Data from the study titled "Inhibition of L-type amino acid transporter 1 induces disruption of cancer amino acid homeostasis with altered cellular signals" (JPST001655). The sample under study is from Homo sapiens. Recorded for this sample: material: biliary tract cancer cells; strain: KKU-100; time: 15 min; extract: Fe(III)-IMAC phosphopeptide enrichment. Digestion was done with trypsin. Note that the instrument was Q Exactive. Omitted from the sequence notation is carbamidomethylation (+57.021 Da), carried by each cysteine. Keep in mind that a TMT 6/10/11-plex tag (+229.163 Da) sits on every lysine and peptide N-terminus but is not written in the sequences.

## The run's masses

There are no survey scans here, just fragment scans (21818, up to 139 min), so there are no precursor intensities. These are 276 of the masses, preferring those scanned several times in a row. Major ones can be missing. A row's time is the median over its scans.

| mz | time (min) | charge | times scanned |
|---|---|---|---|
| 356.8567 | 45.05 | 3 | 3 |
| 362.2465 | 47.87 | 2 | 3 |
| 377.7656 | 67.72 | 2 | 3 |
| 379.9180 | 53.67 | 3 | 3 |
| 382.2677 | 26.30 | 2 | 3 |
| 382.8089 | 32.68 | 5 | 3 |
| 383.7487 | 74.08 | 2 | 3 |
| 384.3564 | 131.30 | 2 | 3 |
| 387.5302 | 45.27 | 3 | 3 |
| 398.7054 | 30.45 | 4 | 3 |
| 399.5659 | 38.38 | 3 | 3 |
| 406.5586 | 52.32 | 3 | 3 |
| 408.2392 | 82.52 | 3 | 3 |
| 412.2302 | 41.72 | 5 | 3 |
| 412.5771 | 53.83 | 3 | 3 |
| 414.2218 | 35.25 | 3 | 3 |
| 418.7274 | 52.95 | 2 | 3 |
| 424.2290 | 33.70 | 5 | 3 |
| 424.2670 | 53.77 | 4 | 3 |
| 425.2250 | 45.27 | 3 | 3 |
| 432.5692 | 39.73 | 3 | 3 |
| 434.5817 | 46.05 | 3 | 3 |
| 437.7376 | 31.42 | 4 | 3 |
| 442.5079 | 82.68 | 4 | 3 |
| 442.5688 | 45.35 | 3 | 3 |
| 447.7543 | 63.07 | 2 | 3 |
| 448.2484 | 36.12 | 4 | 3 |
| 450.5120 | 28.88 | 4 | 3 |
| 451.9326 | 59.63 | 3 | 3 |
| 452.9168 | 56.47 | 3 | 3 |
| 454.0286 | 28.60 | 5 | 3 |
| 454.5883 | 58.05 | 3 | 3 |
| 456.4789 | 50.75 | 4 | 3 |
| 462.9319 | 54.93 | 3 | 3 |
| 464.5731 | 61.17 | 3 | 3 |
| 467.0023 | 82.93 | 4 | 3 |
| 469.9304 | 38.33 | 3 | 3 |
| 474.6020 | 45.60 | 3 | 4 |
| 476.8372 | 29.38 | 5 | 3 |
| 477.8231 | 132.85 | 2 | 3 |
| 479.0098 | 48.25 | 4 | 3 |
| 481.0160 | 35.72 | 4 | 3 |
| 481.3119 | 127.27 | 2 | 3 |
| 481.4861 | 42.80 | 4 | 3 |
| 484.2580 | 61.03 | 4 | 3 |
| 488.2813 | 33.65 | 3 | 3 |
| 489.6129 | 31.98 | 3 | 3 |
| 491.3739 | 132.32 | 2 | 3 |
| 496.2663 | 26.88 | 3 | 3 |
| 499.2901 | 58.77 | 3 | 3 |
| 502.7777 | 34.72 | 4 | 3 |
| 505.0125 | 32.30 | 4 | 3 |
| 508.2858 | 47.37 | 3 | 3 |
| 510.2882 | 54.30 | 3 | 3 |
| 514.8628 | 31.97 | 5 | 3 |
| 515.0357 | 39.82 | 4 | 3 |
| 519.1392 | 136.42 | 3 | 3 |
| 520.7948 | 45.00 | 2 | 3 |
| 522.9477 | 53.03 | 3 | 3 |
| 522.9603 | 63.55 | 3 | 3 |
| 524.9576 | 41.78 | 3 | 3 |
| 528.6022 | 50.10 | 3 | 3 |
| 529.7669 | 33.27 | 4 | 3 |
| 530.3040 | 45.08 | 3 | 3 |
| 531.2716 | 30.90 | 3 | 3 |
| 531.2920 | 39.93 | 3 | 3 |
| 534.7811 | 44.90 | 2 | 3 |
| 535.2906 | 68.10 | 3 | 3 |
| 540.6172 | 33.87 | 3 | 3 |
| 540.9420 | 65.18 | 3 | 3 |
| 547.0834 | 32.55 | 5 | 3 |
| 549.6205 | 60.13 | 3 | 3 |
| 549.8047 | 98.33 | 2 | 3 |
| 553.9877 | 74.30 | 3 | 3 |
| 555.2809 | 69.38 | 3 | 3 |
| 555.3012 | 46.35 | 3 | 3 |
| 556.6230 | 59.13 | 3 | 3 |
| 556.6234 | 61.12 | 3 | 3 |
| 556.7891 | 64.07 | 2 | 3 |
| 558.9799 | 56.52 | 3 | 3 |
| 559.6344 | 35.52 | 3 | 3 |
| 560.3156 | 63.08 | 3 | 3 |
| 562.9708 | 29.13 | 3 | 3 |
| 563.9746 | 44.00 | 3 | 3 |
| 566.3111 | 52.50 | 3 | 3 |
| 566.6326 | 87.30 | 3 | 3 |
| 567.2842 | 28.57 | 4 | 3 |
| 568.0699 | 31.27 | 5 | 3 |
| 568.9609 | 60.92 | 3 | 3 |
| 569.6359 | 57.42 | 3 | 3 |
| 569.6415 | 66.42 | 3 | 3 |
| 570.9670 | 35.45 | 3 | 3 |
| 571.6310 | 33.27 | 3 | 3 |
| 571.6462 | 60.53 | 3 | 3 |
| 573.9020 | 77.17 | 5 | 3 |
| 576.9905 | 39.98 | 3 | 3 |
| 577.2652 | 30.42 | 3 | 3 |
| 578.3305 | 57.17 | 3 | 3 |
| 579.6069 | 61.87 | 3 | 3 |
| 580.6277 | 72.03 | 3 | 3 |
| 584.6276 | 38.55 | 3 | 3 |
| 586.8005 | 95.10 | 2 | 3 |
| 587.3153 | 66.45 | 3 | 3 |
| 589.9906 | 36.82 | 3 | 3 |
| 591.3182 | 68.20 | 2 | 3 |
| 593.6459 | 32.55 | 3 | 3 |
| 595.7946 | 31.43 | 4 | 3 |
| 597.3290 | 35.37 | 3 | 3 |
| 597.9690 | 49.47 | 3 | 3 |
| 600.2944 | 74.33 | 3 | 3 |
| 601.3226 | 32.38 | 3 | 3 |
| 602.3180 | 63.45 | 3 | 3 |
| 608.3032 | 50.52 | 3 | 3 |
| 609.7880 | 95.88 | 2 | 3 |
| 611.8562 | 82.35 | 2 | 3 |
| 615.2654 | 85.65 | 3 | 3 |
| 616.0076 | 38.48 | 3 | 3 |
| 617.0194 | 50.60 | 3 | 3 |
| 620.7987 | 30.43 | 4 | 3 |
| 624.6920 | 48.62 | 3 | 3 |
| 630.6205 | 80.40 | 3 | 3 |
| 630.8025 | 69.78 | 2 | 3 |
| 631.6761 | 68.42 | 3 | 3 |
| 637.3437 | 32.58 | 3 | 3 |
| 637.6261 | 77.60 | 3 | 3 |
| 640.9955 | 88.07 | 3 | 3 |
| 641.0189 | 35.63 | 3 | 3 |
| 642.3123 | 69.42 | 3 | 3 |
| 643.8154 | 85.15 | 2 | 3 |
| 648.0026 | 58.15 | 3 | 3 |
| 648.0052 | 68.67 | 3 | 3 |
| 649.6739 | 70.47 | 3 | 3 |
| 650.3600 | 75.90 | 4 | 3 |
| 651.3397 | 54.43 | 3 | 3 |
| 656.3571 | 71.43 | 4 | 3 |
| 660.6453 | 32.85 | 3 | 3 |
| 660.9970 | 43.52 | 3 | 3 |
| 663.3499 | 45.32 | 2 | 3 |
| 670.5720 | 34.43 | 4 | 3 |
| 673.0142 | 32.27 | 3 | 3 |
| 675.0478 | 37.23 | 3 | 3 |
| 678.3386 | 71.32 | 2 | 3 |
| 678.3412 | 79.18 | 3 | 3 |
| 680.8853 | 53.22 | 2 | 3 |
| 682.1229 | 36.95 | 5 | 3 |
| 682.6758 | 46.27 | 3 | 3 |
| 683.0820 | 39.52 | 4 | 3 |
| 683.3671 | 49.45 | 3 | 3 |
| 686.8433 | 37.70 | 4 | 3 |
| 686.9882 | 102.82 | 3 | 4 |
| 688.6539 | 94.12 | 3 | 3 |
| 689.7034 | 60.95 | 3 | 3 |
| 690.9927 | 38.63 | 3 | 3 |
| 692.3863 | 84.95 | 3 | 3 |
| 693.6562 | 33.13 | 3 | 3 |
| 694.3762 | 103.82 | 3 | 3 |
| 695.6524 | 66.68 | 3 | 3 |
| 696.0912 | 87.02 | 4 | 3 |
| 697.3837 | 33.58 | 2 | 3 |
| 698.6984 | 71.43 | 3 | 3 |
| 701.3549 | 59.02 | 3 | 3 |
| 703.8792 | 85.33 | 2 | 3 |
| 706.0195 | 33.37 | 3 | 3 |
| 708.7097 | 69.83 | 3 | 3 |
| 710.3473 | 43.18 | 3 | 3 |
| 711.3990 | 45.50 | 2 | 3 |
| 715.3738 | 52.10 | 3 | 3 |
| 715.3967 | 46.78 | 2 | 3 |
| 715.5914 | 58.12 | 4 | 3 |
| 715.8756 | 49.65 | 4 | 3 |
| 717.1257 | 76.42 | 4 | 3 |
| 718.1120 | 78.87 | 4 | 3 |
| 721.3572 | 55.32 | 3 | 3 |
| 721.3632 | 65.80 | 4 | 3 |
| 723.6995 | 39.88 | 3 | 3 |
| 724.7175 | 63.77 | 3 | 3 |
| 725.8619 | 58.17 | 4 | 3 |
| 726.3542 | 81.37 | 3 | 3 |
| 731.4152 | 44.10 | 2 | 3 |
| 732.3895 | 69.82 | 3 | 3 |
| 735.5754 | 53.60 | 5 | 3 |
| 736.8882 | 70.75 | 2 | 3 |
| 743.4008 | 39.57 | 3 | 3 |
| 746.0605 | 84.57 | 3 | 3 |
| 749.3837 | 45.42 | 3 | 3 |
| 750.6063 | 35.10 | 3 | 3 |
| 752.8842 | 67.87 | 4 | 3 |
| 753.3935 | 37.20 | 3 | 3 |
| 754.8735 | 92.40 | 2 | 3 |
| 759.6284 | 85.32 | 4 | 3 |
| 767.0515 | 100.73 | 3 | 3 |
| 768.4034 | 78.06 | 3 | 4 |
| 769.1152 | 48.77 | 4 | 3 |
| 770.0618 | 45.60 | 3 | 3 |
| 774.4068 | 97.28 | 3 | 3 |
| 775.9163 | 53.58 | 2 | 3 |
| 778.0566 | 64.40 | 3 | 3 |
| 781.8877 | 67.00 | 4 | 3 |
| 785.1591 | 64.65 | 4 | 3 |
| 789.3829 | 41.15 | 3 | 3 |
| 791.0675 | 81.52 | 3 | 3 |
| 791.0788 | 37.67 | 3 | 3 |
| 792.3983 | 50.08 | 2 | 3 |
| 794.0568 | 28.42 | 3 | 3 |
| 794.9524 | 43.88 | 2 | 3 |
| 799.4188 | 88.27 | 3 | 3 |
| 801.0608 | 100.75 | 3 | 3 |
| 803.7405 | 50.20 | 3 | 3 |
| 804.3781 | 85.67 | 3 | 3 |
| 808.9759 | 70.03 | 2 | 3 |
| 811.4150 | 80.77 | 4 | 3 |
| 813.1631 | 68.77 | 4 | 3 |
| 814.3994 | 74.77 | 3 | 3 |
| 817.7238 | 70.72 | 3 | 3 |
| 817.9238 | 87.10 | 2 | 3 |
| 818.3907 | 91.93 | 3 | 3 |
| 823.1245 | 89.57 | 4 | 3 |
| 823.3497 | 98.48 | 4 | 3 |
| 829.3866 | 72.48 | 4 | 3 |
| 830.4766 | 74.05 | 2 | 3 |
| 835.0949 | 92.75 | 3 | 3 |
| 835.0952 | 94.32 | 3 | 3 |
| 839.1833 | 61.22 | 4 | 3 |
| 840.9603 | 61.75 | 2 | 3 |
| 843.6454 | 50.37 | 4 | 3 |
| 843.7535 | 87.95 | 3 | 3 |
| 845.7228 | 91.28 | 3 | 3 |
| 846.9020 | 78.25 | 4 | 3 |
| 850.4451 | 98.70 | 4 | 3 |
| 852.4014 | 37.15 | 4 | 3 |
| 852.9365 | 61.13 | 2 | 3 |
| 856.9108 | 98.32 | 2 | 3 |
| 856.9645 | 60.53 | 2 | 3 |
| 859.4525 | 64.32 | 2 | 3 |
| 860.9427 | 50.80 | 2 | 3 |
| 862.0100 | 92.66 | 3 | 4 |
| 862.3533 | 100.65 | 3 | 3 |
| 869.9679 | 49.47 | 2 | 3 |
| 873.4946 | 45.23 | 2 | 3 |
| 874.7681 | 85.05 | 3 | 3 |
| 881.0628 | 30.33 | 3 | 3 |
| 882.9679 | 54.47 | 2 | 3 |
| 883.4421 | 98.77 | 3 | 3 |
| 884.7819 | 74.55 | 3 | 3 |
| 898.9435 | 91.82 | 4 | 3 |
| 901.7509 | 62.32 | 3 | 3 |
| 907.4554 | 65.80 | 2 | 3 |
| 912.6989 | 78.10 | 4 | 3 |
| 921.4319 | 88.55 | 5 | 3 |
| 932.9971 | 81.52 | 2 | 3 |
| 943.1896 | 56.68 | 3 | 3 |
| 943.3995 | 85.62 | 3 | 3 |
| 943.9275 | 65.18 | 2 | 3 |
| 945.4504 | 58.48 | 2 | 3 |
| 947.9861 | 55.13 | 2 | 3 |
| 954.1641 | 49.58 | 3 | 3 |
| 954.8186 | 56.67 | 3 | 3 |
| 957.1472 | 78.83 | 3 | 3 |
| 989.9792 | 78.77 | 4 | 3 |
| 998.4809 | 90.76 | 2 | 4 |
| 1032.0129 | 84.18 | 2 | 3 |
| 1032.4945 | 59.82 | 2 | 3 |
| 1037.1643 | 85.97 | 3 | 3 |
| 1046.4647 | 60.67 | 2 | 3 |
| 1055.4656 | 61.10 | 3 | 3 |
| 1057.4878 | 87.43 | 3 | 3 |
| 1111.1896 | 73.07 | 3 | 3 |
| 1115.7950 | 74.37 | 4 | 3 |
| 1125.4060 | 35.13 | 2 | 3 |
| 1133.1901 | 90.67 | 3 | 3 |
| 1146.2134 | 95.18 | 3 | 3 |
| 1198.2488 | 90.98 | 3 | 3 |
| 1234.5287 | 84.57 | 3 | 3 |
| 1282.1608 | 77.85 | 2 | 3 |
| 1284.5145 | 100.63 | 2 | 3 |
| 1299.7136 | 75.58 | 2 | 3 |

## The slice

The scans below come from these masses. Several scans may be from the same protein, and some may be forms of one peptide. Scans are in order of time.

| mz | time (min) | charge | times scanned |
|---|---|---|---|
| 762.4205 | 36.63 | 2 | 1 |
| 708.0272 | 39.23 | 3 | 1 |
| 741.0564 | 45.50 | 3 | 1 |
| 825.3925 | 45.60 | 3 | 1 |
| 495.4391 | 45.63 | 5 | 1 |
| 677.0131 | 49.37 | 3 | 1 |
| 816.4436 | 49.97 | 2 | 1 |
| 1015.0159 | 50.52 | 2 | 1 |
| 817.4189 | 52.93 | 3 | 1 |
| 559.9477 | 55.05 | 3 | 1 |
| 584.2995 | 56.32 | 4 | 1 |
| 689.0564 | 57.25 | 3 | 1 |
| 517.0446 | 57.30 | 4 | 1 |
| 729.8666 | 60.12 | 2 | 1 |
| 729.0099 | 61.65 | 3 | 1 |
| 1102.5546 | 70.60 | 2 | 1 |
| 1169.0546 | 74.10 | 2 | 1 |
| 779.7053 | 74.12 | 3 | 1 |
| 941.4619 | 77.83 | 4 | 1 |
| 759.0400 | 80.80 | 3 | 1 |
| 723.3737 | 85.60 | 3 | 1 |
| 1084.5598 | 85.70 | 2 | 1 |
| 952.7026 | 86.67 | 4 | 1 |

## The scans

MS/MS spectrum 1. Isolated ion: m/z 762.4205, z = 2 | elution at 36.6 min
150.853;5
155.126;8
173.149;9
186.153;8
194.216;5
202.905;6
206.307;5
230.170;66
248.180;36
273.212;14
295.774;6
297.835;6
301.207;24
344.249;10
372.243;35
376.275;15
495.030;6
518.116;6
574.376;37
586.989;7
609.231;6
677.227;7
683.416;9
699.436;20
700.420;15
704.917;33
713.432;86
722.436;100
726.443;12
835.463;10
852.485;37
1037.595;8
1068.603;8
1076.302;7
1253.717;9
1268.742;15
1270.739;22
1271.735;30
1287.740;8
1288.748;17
Putative IDs:
#1 AAPTRGS[Phospho]PTK: confident
Protein: ZZ-type zinc finger-containing protein 3 (ZZZ3, Q8IYH5)
Peak assignments: tag ion 230.17; a1+ 273.21; b1+ 301.21; a2+ 344.25; b2+ 372.24; y1+ 376.28; y3+ 574.38; y5-H3PO4+ 700.42; prec-H3PO4++ 713.43; b5+ 726.44; b7-H3PO4+ 852.49

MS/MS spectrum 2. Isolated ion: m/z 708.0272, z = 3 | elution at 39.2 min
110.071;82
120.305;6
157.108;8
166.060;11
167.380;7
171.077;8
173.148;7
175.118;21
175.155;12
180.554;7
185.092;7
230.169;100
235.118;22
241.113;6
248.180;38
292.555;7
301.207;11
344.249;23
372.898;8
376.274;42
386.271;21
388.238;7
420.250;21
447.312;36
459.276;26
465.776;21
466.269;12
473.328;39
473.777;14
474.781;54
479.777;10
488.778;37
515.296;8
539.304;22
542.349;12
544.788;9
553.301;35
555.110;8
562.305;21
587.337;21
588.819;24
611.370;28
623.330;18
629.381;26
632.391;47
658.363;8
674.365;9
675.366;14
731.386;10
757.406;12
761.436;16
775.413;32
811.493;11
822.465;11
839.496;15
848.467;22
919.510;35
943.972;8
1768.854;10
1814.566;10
Putative IDs:
#1 RPLSSS[Phospho]HEASEGQAK: possible
#2 RPLSS[Phospho]SHEASEGQAK: unlikely
#3 RPLS[Phospho]SSHEASEGQAK: unlikely
Protein: Phosphatase and actin regulator 4 (PHACTR4, Q8IZ21)
Peak assignments (best match): immonium H 110.07; tag ion 230.17; y1+ 376.27; b1+ 386.27; b6-H3PO4++ 420.25; y2+ 447.31; b7-H3PO4++ 488.78; b8-H3PO4++ 553.30; b9-H3PO4++ 588.82; y4+ 632.39; prec-H3PO4+++ 675.37; y5+ 761.44; b6-H3PO4+ 839.50; y6+ 848.47; y7+ 919.51

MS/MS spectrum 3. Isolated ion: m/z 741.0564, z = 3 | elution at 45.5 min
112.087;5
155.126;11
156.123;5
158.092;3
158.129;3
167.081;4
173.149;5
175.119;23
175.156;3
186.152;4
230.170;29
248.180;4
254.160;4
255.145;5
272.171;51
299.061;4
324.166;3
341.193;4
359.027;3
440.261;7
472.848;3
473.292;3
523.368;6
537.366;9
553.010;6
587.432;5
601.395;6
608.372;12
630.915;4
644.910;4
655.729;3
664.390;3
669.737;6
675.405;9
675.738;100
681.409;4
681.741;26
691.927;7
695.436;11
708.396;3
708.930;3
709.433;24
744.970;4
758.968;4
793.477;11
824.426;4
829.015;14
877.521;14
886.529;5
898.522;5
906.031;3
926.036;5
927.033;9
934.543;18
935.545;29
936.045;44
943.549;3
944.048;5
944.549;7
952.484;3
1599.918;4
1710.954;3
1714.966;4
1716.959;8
Putative IDs:
#1 KKEQSEVS[Phospho]VS[Phospho]PR: confident
Protein: Arginine/serine-rich coiled-coil protein 2 (RSRC2, Q7L4I2)
Peak assignments: immonium R-NH3 112.09; y1-NH3+ 158.09; y1+ 175.12; tag ion 230.17; y2-H2O+ 254.16; y2-NH3+ 255.15; y2+ 272.17; y3-H3PO4+ 341.19; y4-H3PO4+ 440.26; b2++ 472.85; b3++ 537.37; b1+ 587.43; b4++ 601.40; b5++ 644.91; prec-H3PO4+++ 708.40; b6++ 709.43; b7++ 758.97; b8-H3PO4++ 793.48

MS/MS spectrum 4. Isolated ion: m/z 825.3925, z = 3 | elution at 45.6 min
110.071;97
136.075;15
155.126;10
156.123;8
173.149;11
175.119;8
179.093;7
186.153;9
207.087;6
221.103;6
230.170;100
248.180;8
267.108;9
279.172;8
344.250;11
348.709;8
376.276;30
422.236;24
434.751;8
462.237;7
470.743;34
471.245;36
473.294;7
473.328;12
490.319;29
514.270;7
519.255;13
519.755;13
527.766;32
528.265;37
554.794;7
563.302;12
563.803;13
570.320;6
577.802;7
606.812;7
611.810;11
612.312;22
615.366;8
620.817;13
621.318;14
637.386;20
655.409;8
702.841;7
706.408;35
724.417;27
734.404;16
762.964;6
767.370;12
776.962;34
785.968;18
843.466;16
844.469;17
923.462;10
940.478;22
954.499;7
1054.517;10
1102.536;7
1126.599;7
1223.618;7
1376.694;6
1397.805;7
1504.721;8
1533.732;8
Putative IDs:
#1 RNSHTDNVSYEHS[Phospho]FNK picked at isotope +1: probable
Protein: Adhesion G-protein coupled receptor G6 (ADGRG6, Q86SQ4)
Peak assignments: immonium H 110.07; immonium Y 136.08; tag ion 230.17; int(EH) 267.11; y1+ 376.28; y5-H3PO4++ 422.24; b6++ 470.74; b6++ M+1 471.25; y2-NH3+ 473.29; y2+ 490.32; b7-NH3++ 519.26; b7-NH3++ M+1 519.76; b7++ 527.77; b7++ M+1 528.27; b3-NH3+ 570.32; b9-H2O++ 611.81; b9-H2O++ M+1 612.31; b9++ 620.82; b9++ M+1 621.32; y3+ 637.39; y5-H3PO4+ 843.47; y5-H3PO4+ M+1 844.47; b6-NH3+ 923.46; b6+ 940.48; b7+ 1054.52

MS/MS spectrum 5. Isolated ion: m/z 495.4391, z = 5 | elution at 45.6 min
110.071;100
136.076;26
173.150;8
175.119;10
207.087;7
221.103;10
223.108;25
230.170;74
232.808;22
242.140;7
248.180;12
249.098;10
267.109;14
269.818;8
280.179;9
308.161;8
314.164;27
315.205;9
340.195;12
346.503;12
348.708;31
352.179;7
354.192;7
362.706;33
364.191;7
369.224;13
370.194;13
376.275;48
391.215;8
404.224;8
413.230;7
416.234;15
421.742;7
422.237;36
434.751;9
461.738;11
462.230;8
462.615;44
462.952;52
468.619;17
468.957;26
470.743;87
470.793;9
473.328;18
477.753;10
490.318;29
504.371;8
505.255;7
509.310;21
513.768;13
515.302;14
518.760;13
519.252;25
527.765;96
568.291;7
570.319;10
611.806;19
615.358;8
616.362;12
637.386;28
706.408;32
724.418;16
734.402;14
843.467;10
Putative IDs:
#1 RNSHTDNVSYEHS[Phospho]FNK: confident
Protein: Adhesion G-protein coupled receptor G6 (ADGRG6, Q86SQ4)
Peak assignments: immonium H 110.07; immonium Y 136.08; tag ion 230.17; b4+++ 242.14; int(EH-H2O) 249.10; int(EH) 267.11; b6+++ 314.16; b7+++ 352.18; b4-NH3++ 354.19; b4++ 362.71; y1+ 376.28; b5-H2O++ 404.22; b5++ 413.23; y5-H3PO4++ 422.24; b6-H2O++ 461.74; b6-NH3++ 462.23; b6++ 470.74; y2+ 490.32; b7-H2O++ 518.76; b7-NH3++ 519.25; b7++ 527.77; b8-H2O++ 568.29; b3-NH3+ 570.32; b9-H2O++ 611.81; y3+ 637.39; y5-H3PO4+ 843.47

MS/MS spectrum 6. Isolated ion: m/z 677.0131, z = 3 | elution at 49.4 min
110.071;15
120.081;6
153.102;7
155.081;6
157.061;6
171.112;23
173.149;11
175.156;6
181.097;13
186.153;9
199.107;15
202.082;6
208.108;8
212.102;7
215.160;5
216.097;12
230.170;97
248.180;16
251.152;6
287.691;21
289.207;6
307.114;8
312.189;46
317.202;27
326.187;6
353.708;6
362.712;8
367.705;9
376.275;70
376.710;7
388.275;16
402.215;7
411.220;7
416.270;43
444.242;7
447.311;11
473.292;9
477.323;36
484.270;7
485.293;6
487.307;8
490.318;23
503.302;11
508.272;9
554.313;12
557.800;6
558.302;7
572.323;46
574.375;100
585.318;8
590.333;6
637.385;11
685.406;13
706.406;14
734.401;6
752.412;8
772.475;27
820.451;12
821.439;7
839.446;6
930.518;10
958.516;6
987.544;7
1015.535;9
Putative IDs:
#1 SVSSPT[Phospho]SSNTPTPTK: possible
#2 SVSS[Phospho]PTSSNTPTPTK: possible
Protein: Cytospin-B (SPECC1, Q5M775)
Peak assignments (best match): int(TP-CO) 171.11; int(TP-H2O) 181.10; int(TP) 199.11; int(SN) 202.08; int(NT) 216.10; tag ion 230.17; y3++ 287.69; a1+ 289.21; b1+ 317.20; y1+ 376.28; a2+ 388.28; b2+ 416.27; y2+ 477.32; b3-H2O+ 485.29; b3+ 503.30; b4-H2O+ 572.32; y3+ 574.38; b4+ 590.33; y5+ 772.48

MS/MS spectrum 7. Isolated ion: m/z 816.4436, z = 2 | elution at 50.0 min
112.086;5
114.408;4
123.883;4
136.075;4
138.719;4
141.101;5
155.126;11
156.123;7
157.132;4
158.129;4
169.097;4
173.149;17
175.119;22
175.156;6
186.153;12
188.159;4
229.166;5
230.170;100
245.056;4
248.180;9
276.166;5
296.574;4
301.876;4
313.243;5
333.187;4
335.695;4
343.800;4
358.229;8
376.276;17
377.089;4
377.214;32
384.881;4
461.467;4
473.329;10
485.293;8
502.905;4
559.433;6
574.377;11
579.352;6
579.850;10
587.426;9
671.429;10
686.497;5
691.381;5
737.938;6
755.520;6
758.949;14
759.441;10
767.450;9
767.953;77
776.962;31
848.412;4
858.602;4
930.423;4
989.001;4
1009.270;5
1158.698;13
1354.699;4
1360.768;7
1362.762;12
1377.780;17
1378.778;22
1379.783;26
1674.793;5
Putative IDs:
#1 KVS[Phospho]LSSDTTR: possible
#2 KVSLSS[Phospho]DTTR: unlikely
#3 KVSLS[Phospho]SDTTR: unlikely
Protein: RAD51-associated protein 1 (RAD51AP1, Q96B01)
Peak assignments (best match): immonium R-NH3 112.09; y1+ 175.12; tag ion 230.17; y2+ 276.17; y3+ 377.21; a1+ 559.43; b7-H3PO4++ 579.35; b1+ 587.43; b2+ 686.50; b3-H3PO4+ 755.52; prec-H3PO4++ 767.45; y8-H3PO4+ 848.41

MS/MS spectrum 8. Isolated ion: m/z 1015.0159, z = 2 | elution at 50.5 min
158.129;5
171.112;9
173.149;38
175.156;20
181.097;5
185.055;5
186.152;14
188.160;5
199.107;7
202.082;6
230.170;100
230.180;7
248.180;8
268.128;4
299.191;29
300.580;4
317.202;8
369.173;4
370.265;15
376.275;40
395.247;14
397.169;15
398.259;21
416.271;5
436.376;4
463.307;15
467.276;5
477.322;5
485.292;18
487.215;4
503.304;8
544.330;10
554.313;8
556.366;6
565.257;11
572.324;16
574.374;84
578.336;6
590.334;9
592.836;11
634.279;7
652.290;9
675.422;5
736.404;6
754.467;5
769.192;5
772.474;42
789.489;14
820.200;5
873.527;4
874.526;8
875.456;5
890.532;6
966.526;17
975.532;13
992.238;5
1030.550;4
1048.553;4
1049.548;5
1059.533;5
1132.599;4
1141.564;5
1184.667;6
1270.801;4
Putative IDs:
#1 SVSS[Phospho]PTSSNTPTPTK: possible
#2 S[Phospho]VSSPTSSNTPTPTK: unlikely
#3 SVSSPTSS[Phospho]NTPTPTK: unlikely
#4 SVSSPTS[Phospho]SNTPTPTK: unlikely
Protein: Cytospin-B (SPECC1, Q5M775)
Peak assignments (best match): tag ion 230.17; b1+ 317.20; y1+ 376.28; b2-H2O+ 398.26; b2+ 416.27; y2+ 477.32; b3-H2O+ 485.29; int(PTSSN) 487.22; b3+ 503.30; y3-H2O+ 556.37; b4-H3PO4+ 572.32; y3+ 574.37; b4-H2O+ 652.29; y4+ 675.42; y5-H2O+ 754.47; y5+ 772.47; y6+ 873.53

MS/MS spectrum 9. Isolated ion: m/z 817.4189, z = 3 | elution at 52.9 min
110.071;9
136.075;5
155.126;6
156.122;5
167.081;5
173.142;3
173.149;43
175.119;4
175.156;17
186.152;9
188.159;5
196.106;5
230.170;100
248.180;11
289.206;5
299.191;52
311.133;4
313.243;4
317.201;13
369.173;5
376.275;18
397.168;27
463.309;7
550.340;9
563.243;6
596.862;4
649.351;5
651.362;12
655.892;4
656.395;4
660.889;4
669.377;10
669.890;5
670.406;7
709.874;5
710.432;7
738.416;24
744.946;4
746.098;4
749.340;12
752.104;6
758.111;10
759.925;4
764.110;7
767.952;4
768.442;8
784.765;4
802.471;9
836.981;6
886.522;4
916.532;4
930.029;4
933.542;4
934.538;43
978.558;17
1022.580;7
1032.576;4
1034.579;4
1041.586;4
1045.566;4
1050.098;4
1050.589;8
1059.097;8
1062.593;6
Putative IDs:
#1 S[Phospho]PSVS[Phospho]PSKQPVSTSSK: likely
#2 S[Phospho]PSVSPS[Phospho]KQPVSTSSK: unlikely
#3 S[Phospho]PS[Phospho]VSPSKQPVSTSSK: unlikely
Protein: Syndetin (VPS50, Q96JG6)
Peak assignments (best match): tag ion 230.17; a1+ 369.17; y1+ 376.28; b1+ 397.17; y2+ 463.31; y3+ 550.34; b3-H2O+ 563.24; int(PSKQ) 670.41; b9-H3PO4++ 709.87; y9++ 710.43; y5+ 738.42; y10-H2O++ 744.95; b5-H3PO4+ 749.34; prec-H3PO4+++ 784.77; y11++ 802.47; y12-H3PO4++ 836.98; y13-H3PO4++ 886.52; y7-H2O+ 916.53; y14-H3PO4++ 930.03; y7+ 934.54; y15-H3PO4++ 978.56; y8-NH3+ 1045.57; y8+ 1062.59

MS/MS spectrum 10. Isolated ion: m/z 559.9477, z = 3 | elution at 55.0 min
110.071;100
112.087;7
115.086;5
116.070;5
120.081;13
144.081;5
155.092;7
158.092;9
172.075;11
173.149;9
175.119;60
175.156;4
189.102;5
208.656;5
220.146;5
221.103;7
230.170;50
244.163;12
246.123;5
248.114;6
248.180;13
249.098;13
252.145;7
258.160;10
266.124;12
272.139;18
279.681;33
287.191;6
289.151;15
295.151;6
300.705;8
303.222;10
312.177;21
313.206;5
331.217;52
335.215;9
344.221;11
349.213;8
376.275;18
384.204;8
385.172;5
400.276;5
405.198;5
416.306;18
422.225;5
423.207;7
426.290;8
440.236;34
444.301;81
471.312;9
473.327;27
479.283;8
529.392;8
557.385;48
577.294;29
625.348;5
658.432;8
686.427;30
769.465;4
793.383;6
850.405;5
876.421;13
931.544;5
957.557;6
Putative IDs:
#1 TILETS[Phospho]FHQHR: likely
#2 TILET[Phospho]SFHQHR: unlikely
Protein: Cytospin-B (SPECC1, Q5M775)
Peak assignments (best match): immonium H 110.07; immonium R-NH3 112.09; immonium F 120.08; y1-NH3+ 158.09; y1+ 175.12; tag ion 230.17; int(HQ) 266.12; y4++ 289.15; y2-NH3+ 295.15; a1+ 303.22; y2+ 312.18; b1+ 331.22; a2+ 416.31; y3-H2O+ 422.23; y3-NH3+ 423.21; b2-H2O+ 426.29; y3+ 440.24; b2+ 444.30; a3+ 529.39; b3+ 557.39; y4+ 577.29; a4+ 658.43; b4+ 686.43; b5-H2O+ 769.47; y6-H3PO4+ 793.38

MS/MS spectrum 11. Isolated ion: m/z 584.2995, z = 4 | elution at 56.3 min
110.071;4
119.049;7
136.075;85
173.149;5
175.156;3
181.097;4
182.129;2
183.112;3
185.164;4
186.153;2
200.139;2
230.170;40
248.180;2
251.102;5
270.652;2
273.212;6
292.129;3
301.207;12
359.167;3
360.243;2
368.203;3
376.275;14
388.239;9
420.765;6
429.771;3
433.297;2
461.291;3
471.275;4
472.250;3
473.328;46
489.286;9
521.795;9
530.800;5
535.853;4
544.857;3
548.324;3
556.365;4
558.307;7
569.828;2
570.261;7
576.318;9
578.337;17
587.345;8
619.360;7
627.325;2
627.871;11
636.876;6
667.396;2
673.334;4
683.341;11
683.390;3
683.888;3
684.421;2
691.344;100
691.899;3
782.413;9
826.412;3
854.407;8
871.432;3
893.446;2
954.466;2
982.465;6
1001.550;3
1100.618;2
Putative IDs:
#1 ASTSDYQVISDRQT[Phospho]PK: probable
#2 ASTSDYQVIS[Phospho]DRQTPK: unlikely
Protein: Nucleoporin NUP35 (NUP35, Q8NFH5)
Peak assignments (best match): immonium Y 136.08; tag ion 230.17; a1+ 273.21; int(YQ) 292.13; b1+ 301.21; int(SDR) 359.17; a2+ 360.24; y1+ 376.28; b2+ 388.24; y5-H3PO4++ 420.77; a3+ 461.29; b3-H2O+ 471.28; int(ISDR) 472.25; y2+ 473.33; b3+ 489.29; y7-H3PO4++ 521.80; a4+ 548.32; y3-H3PO4+ 556.37; b4-H2O+ 558.31; b4+ 576.32; y8-H3PO4++ 578.34; y8++ 627.33; y9-H3PO4++ 627.87; b5-H2O+ 673.33; y4-H3PO4+ 684.42; b5+ 691.34; y10-H3PO4++ 691.90; a6+ 826.41; b6+ 854.41; a7+ 954.47; b7+ 982.47

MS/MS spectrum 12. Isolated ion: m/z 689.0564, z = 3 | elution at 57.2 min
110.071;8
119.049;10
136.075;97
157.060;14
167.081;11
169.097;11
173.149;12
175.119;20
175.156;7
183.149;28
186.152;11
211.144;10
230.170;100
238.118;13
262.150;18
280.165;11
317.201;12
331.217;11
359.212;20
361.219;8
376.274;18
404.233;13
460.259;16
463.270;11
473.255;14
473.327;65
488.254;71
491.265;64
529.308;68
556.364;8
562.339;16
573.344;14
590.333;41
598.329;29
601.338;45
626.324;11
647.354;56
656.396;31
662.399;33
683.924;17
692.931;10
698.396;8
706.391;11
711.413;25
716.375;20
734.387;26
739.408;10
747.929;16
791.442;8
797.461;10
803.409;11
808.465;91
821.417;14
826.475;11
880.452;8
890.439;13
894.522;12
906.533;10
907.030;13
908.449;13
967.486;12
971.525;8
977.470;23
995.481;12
Putative IDs:
#1 EEIPVQEKT[Phospho]PK: confident
Protein: RAD51-associated protein 1 (RAD51AP1, Q96B01)
Peak assignments: tag ion 230.17; a1+ 331.22; b1+ 359.21; y1+ 376.27; a2+ 460.26; y2+ 473.33; b2+ 488.25; y3-H3PO4+ 556.36; a3+ 573.34; b3+ 601.34; prec-H3PO4+++ 656.40; y8-H3PO4++ 683.92; b4+ 698.40; b9-H3PO4++ 747.93; b5+ 797.46

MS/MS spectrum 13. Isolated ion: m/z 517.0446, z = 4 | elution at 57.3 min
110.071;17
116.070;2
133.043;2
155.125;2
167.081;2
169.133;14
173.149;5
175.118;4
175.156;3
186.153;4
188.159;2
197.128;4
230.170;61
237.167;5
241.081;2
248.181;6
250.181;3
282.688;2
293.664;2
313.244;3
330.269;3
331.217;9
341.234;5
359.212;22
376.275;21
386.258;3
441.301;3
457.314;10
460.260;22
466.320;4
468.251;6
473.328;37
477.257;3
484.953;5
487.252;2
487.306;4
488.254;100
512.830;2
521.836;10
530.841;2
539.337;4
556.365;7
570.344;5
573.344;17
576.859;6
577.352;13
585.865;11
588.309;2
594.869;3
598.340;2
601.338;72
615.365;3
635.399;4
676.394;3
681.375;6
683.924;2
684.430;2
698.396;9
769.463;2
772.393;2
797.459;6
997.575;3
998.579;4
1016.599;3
Same neutral mass as scan 12, at another charge and at about the same time. Shared peaks include that scan's b1+, b2+, b3+, b4+, b5+, y1+ and y2+.
Putative IDs:
#1 EEIPVQEKT[Phospho]PK: confident
Protein: RAD51-associated protein 1 (RAD51AP1, Q96B01)
Peak assignments: int(PV-CO) 169.13; int(PV) 197.13; tag ion 230.17; y2++ 237.17; a1+ 331.22; b1+ 359.21; y1+ 376.28; y4-H3PO4++ 457.31; a2+ 460.26; y2+ 473.33; int(EK) 487.31; b2+ 488.25; y5-H3PO4++ 521.84; y3-H3PO4+ 556.37; a3+ 573.34; y6-H3PO4++ 585.87; b3+ 601.34; int(QEK) 615.37; y7-H3PO4++ 635.40; y8-H3PO4++ 683.92; y8-H3PO4++ M+1 684.43; b4+ 698.40; a5+ 769.46; b5+ 797.46

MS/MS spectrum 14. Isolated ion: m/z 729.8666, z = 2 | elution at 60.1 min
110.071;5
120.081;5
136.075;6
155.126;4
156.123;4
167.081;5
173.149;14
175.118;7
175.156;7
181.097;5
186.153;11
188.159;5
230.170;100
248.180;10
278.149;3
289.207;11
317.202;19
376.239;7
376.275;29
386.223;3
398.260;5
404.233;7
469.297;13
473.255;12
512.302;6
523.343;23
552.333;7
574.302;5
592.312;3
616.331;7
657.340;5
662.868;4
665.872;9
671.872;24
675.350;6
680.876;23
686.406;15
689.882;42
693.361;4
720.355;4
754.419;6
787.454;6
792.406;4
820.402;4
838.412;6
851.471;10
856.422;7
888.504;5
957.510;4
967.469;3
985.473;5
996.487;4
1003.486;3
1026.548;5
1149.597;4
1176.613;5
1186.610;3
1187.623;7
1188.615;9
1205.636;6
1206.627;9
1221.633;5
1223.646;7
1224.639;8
Putative IDs:
#1 SSS[Phospho]TTYFK: probable
Protein: Adhesion G-protein coupled receptor G6 (ADGRG6, Q86SQ4)
Peak assignments: immonium F 120.08; immonium Y 136.08; tag ion 230.17; a1+ 289.21; b1+ 317.20; a2+ 376.24; y1+ 376.28; b2-H2O+ 386.22; b2+ 404.23; b3-H3PO4+ 473.26; y2+ 523.34; b4-H3PO4+ 574.30; b5-H3PO4+ 675.35; prec-H3PO4++ 680.88; y3+ 686.41; y4+ 787.45; b6-H3PO4+ 838.41; y5+ 888.50; b7-H3PO4+ 985.47

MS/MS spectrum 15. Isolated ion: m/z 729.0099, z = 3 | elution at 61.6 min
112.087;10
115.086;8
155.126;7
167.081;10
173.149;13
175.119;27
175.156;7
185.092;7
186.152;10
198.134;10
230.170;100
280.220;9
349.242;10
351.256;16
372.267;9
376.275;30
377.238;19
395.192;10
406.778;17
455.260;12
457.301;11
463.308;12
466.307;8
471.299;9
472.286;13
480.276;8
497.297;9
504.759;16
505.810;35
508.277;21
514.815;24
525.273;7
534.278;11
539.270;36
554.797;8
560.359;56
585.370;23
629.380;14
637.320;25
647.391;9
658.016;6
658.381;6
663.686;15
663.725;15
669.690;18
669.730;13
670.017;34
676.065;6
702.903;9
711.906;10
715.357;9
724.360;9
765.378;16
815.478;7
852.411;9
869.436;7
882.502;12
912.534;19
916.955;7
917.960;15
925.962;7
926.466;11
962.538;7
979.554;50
Putative IDs:
#1 FMEQSRS[Phospho]PSVS[Phospho]PSK: likely
#2 FMEQSRS[Phospho]PS[Phospho]VSPSK: unlikely
Protein: Syndetin (VPS50, Q96JG6)
Peak assignments (best match): immonium R-NH3 112.09; tag ion 230.17; a1+ 349.24; y1+ 376.28; b1+ 377.24; y2+ 463.31; b6++ 504.76; b2+ 508.28; b7-H3PO4++ 539.27; y3+ 560.36; y4-H3PO4+ 629.38; b3+ 637.32; b4+ 765.38; y6-H3PO4+ 815.48; b5+ 852.41; y7-H3PO4+ 912.53

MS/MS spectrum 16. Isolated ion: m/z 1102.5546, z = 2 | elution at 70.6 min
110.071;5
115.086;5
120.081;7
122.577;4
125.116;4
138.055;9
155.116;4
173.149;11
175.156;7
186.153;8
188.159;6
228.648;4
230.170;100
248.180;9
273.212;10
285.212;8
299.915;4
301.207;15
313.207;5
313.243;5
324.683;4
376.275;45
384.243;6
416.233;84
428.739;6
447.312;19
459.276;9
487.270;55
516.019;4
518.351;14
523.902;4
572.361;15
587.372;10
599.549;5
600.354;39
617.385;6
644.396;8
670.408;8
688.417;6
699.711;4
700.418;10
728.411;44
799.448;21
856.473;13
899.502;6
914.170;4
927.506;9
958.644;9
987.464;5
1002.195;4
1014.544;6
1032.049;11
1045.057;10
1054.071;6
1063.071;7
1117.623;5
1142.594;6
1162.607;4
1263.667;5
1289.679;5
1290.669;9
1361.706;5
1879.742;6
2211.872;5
Putative IDs:
#1 ADALQAGASQFETS[Phospho]AAK: probable
#2 ADALQAGASQFET[Phospho]SAAK: unlikely
Protein: Vesicle-associated membrane protein 3 (VAMP3, Q15836) (or a close relative)
Peak assignments (best match): immonium F 120.08; tag ion 230.17; a1+ 273.21; b1+ 301.21; y1+ 376.28; b2+ 416.23; y2+ 447.31; a3+ 459.28; b3+ 487.27; y3+ 518.35; a4+ 572.36; y4-H3PO4+ 587.37; b4+ 600.35; y5-H3PO4+ 688.42; a5+ 700.42; b5+ 728.41; b6+ 799.45; b7+ 856.47; b8+ 927.51; b9+ 1014.54; b10+ 1142.59; b11+ 1289.68

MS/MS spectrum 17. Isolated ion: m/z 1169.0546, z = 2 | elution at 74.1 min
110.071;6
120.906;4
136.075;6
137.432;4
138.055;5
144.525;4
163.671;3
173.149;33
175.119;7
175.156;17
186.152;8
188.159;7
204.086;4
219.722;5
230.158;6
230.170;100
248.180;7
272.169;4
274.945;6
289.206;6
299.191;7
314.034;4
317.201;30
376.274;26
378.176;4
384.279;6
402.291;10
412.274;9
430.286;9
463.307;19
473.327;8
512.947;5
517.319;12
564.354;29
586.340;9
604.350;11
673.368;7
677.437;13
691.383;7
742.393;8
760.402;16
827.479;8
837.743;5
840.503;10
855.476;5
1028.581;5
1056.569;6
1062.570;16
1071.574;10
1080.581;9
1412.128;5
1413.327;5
Putative IDs:
#1 SLSSSS[Phospho]IGS[Phospho]NSTYLTSK: likely
#2 SLSSSS[Phospho]IGSNS[Phospho]TYLTSK: unlikely
Protein: Adhesion G-protein coupled receptor G6 (ADGRG6, Q86SQ4)
Peak assignments (best match): immonium Y 136.08; tag ion 230.17; a1+ 289.21; b1+ 317.20; y1+ 376.27; a2+ 402.29; b2-H2O+ 412.27; b2+ 430.29; y2+ 463.31; b3+ 517.32; y3+ 564.35; b4-H2O+ 586.34; b4+ 604.35; b5-H2O+ 673.37; y4+ 677.44; b5+ 691.38; b6-H3PO4+ 760.40; y5+ 840.50; y7+ 1028.58

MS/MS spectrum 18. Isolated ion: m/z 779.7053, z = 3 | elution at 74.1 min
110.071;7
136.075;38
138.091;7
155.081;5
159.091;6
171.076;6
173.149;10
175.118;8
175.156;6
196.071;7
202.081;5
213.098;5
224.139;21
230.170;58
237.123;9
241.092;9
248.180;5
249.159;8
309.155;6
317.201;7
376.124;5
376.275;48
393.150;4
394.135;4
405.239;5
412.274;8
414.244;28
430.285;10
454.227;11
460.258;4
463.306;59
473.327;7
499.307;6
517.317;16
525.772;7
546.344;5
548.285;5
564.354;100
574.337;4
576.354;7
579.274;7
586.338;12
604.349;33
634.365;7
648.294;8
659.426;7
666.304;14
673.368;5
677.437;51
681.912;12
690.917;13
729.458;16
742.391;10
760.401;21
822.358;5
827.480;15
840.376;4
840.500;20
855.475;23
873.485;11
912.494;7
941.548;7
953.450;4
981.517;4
Putative IDs:
#1 SLSSS[Phospho]SIGS[Phospho]NSTYLTSK: unlikely
#2 SLSSS[Phospho]SIGSNS[Phospho]TYLTSK: unlikely
#3 SLSSSS[Phospho]IGS[Phospho]NSTYLTSK: unlikely
#4 SLSS[Phospho]SSIGS[Phospho]NSTYLTSK: unlikely
Protein: Adhesion G-protein coupled receptor G6 (ADGRG6, Q86SQ4), if the peptide is right
Peak assignments (best match): immonium Y 136.08; int(NS) 202.08; tag ion 230.17; b1+ 317.20; y1+ 376.28; b2-H2O+ 412.27; b2+ 430.29; y2+ 463.31; b3-H2O+ 499.31; b3+ 517.32; y3-H2O+ 546.34; y3+ 564.35; a4+ 576.35; b4-H2O+ 586.34; b4+ 604.35; y4-H2O+ 659.43; b5-H3PO4+ 673.37; y4+ 677.44; b6-H3PO4+ 760.40; b6-H2O+ 840.38; y5+ 840.50; b7-H3PO4+ 873.49; y6+ 941.55; b7-H2O+ 953.45

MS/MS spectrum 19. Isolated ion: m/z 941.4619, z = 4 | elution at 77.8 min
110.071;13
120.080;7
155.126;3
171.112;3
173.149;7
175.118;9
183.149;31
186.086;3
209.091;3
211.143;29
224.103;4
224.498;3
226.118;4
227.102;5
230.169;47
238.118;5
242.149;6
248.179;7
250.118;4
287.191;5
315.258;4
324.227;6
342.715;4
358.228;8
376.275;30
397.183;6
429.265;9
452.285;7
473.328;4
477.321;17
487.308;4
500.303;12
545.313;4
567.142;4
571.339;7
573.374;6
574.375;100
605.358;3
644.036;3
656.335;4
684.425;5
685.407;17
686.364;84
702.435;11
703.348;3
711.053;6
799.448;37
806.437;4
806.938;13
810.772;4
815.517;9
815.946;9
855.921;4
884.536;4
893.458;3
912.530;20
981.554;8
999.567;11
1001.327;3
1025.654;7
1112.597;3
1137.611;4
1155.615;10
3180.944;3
Putative IDs:
#1 GAAAADLLSSS[Phospho]PESQHGGTQS[Phospho]PGGGQPLLQPTK: possible
#2 GAAAADLLSSS[Phospho]PES[Phospho]QHGGTQSPGGGQPLLQPTK: unlikely
#3 GAAAADLLSSS[Phospho]PESQHGGT[Phospho]QSPGGGQPLLQPTK: unlikely
#4 GAAAADLLSS[Phospho]SPESQHGGTQS[Phospho]PGGGQPLLQPTK: unlikely
Protein: Tyrosine-protein phosphatase non-receptor type 23 (PTPN23, Q9H3S7)
Peak assignments (best match): immonium H 110.07; int(PL-CO) 183.15; int(GQ) 186.09; int(PE-H2O) 209.09; int(PL) 211.14; int(QP) 226.12; int(PE) 227.10; tag ion 230.17; int(LQ) 242.15; b1+ 287.19; int(PLL) 324.23; y4-H2O++ 342.72; b2+ 358.23; y1+ 376.28; int(PGGGQ) 397.18; b3+ 429.27; int(QPLL) 452.29; y2+ 477.32; b4+ 500.30; b5+ 571.34; y3+ 574.38; y4-H2O+ 684.43; y4-NH3+ 685.41; b6+ 686.36; y4+ 702.44; b7+ 799.45; y5+ 815.52; a8+ 884.54; b8+ 912.53; b9-H2O+ 981.55; b9+ 999.57; y7+ 1025.65; b11-H3PO4+ 1155.62

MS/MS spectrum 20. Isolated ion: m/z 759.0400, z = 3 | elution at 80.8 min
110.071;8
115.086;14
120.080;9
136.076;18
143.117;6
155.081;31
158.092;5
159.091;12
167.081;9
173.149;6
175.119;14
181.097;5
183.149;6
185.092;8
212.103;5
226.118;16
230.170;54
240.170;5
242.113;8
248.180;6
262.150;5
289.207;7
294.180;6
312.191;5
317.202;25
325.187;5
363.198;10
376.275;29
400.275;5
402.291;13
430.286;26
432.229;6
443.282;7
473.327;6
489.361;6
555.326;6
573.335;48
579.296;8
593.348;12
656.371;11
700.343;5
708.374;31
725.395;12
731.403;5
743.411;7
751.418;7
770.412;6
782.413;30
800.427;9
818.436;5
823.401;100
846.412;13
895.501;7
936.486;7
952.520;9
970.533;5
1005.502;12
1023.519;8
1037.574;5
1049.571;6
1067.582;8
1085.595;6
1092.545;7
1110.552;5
Putative IDs:
#1 SIYDDISSPGLGST[Phospho]PLTSR: probable
#2 SIYDDISSPGLGS[Phospho]TPLTSR: unlikely
Protein: Nucleoporin NUP35 (NUP35, Q8NFH5)
Peak assignments (best match): immonium Y 136.08; int(PG) 155.08; y1-NH3+ 158.09; int(SP-H2O) 167.08; y1+ 175.12; int(SP) 185.09; tag ion 230.17; int(SPG) 242.11; y2+ 262.15; a1+ 289.21; int(PLT-H2O) 294.18; int(PLT) 312.19; b1+ 317.20; int(PGLG) 325.19; y3+ 363.20; a2+ 402.29; b2+ 430.29; y5-H2O+ 555.33; y5+ 573.34; b3+ 593.35; y6-H3PO4+ 656.37; b4+ 708.37; y8-H3PO4+ 800.43; b5+ 823.40; b6+ 936.49; y10-H3PO4+ 970.53; b7-H2O+ 1005.50; b7+ 1023.52; y11-H3PO4+ 1067.58; b8-H2O+ 1092.55; b8+ 1110.55

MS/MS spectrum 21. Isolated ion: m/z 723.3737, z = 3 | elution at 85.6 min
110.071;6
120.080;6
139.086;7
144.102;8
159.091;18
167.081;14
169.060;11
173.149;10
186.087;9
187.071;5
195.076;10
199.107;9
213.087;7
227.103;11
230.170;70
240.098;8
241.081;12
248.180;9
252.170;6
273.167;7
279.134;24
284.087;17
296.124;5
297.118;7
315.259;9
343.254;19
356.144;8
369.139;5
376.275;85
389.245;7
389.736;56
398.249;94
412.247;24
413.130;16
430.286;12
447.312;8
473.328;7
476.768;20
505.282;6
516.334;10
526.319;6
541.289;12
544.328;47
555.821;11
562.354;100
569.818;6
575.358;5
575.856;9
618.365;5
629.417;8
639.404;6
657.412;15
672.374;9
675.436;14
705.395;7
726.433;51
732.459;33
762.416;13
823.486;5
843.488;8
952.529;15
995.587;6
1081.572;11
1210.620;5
Putative IDs:
#1 ISNLS[Phospho]PEEEQGLWK: confident
Protein: Protein FAM76B (FAM76B, Q5HYJ3)
Peak assignments: immonium W 159.09; int(QG) 186.09; int(PE-CO) 199.11; int(PE) 227.10; tag ion 230.17; y2-NH3++ 273.17; a1+ 315.26; b1+ 343.25; int(PEE) 356.14; y1+ 376.28; b2+ 430.29; a3+ 516.33; b3-H2O+ 526.32; b3+ 544.33; y2+ 562.35; a4+ 629.42; b4-H2O+ 639.40; b4+ 657.41; y3+ 675.44; b5-H3PO4+ 726.43; y4+ 732.46; b6-H3PO4+ 823.49; y5-NH3+ 843.49; b7-H3PO4+ 952.53; b8-H3PO4+ 1081.57; b9-H3PO4+ 1210.62

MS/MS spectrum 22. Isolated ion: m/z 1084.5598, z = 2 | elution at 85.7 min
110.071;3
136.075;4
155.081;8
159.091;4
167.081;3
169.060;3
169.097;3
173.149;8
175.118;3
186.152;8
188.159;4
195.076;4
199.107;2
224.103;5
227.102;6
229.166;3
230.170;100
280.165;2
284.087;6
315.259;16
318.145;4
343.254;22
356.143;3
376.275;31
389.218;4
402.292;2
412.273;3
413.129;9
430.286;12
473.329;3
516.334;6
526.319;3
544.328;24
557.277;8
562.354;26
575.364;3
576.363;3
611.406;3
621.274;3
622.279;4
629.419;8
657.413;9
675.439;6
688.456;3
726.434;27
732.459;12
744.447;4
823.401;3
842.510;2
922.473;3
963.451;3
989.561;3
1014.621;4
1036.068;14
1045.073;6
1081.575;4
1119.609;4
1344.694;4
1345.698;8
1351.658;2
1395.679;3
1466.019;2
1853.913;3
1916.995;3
Same neutral mass as scan 21, at another charge and at about the same time. The peaks in common include that scan's b1+, b2+, b3+, b4+, y1+, y2+, y3+ and y4+.
Putative IDs:
#1 ISNLS[Phospho]PEEEQGLWK: confident
Protein: Protein FAM76B (FAM76B, Q5HYJ3)
Peak assignments: immonium W 159.09; int(PE-CO) 199.11; int(PE) 227.10; tag ion 230.17; a1+ 315.26; b1+ 343.25; int(PEE) 356.14; y1+ 376.28; a2+ 402.29; b2-H2O+ 412.27; b2+ 430.29; a3+ 516.33; b3-H2O+ 526.32; b3+ 544.33; y2+ 562.35; a4+ 629.42; b4+ 657.41; y3+ 675.44; b5-H3PO4+ 726.43; y4+ 732.46; y6+ 989.56; b8-H3PO4+ 1081.58; y9+ 1344.69

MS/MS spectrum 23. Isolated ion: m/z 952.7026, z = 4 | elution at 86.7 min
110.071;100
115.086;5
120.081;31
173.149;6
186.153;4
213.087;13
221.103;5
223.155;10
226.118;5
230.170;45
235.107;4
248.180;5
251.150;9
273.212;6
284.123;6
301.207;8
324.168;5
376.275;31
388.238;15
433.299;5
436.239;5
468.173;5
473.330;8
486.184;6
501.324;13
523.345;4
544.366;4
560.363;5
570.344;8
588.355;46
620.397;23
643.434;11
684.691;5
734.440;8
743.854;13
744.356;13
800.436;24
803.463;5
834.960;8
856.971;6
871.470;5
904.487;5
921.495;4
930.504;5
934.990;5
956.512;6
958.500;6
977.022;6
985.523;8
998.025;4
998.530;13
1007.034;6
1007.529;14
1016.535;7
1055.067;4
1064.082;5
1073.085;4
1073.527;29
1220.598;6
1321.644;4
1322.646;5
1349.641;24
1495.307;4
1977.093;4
Putative IDs:
#1 ASLSPDASDFEHITAETPSRPLS[Phospho]STS[Phospho]NPFK: unlikely
#2 ASLSPDASDFEHITAET[Phospho]PSRPLSSTS[Phospho]NPFK: unlikely
#3 ASLSPDASDFEHITAETPSRPLSS[Phospho]TS[Phospho]NPFK: unlikely
#4 ASLSPDASDFEHITAETPS[Phospho]RPLSSTS[Phospho]NPFK: unlikely
Protein: Cytospin-B (SPECC1, Q5M775), if the peptide is right
Peak assignments (best match): immonium H 110.07; immonium F 120.08; int(PD) 213.09; int(HI-CO) 223.16; tag ion 230.17; int(HI) 251.15; a1+ 273.21; int(PDA) 284.12; b1+ 301.21; y1+ 376.28; b2+ 388.24; a3+ 473.33; int(PDASD) 486.18; b3+ 501.32; y2+ 523.35; a4+ 560.36; b4-H2O+ 570.34; b4+ 588.36; y3+ 620.40; y4+ 734.44; b12++ 743.85; b12++ M+1 744.36; b6+ 800.44; y5-H3PO4+ 803.46; b7+ 871.47; a8+ 930.50; b8+ 958.50; b9+ 1073.53; b10+ 1220.60; a11+ 1321.64; a11+ M+1 1322.65; b11+ 1349.64

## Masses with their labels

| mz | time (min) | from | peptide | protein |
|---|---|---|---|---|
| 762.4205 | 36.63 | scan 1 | AAPTRGS[Phospho]PTK | ZZZ3 |
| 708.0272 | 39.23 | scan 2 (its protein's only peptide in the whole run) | RPLSSS[Phospho]HEASEGQAK (site uncertain) | PHACTR4 (rests on one peptide) |
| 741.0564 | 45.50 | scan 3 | KKEQSEVS[Phospho]VS[Phospho]PR | RSRC2 |
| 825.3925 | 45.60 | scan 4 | RNSHTDNVSYEHS[Phospho]FNK picked at isotope +1 | ADGRG6 |
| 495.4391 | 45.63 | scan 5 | RNSHTDNVSYEHS[Phospho]FNK | ADGRG6 |
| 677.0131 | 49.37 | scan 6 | SVSSPT[Phospho]SSNTPTPTK (site uncertain) | SPECC1 |
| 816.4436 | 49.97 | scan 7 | KVS[Phospho]LSSDTTR (site uncertain) | RAD51AP1 |
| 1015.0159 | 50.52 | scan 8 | SVSS[Phospho]PTSSNTPTPTK (site uncertain) | SPECC1 |
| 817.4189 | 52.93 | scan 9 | S[Phospho]PSVS[Phospho]PSKQPVSTSSK (site uncertain) | VPS50 |
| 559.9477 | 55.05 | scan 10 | TILETS[Phospho]FHQHR (site uncertain) | SPECC1 |
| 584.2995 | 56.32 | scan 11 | ASTSDYQVISDRQT[Phospho]PK (site uncertain) | NUP35 |
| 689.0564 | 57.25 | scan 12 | EEIPVQEKT[Phospho]PK | RAD51AP1 |
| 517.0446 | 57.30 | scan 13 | EEIPVQEKT[Phospho]PK | RAD51AP1 |
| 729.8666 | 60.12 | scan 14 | SSS[Phospho]TTYFK | ADGRG6 |
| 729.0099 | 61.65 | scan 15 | FMEQSRS[Phospho]PSVS[Phospho]PSK (site uncertain) | VPS50 |
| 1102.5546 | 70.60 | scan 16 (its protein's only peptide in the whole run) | ADALQAGASQFETS[Phospho]AAK (site uncertain) | VAMP3 (or a close relative) (rests on one peptide) |
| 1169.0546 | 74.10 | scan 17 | SLSSSS[Phospho]IGS[Phospho]NSTYLTSK (site uncertain) | ADGRG6 |
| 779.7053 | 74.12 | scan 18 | SLSSS[Phospho]SIGS[Phospho]NSTYLTSK (only a guess) | ADGRG6, if the peptide is right |
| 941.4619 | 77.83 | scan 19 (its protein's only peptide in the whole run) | GAAAADLLSSS[Phospho]PESQHGGTQS[Phospho]PGGGQPLLQPTK (site uncertain) | PTPN23 (rests on one peptide) |
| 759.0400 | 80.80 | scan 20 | SIYDDISSPGLGST[Phospho]PLTSR (site uncertain) | NUP35 |
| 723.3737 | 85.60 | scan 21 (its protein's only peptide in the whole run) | ISNLS[Phospho]PEEEQGLWK | FAM76B (rests on one peptide) |
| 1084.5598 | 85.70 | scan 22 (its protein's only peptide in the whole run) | ISNLS[Phospho]PEEEQGLWK | FAM76B (rests on one peptide) |
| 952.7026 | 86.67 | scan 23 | ASLSPDASDFEHITAETPSRPLS[Phospho]STS[Phospho]NPFK (only a guess) | SPECC1, if the peptide is right |

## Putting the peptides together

- Scans 4, 5, 14 and 17: 3 peptides of Adhesion G-protein coupled receptor G6 (ADGRG6, Q86SQ4). These scans cover residues 1160-1176 and 1179-1202 of its 1221 residues. Scan 18 may belong here too.
- Scans 6, 8 and 10: 2 peptides of Cytospin-B (SPECC1, Q5M775). These scans cover residues 131-145 and 420-430 of its 1068 residues. Scan 23 may belong here too.
- Scans 7, 12 and 13: 2 peptides of RAD51-associated protein 1 (RAD51AP1, Q96B01). These scans cover residues 58-68 and 278-287 of its 352 residues.
- Scans 9 and 15: 2 peptides of Syndetin (VPS50, Q96JG6). These scans cover residues 488-509 of its 964 residues.
- Scans 11 and 20: 2 peptides of Nucleoporin NUP35 (NUP35, Q8NFH5). These scans cover residues 93-111 and 295-310 of its 326 residues.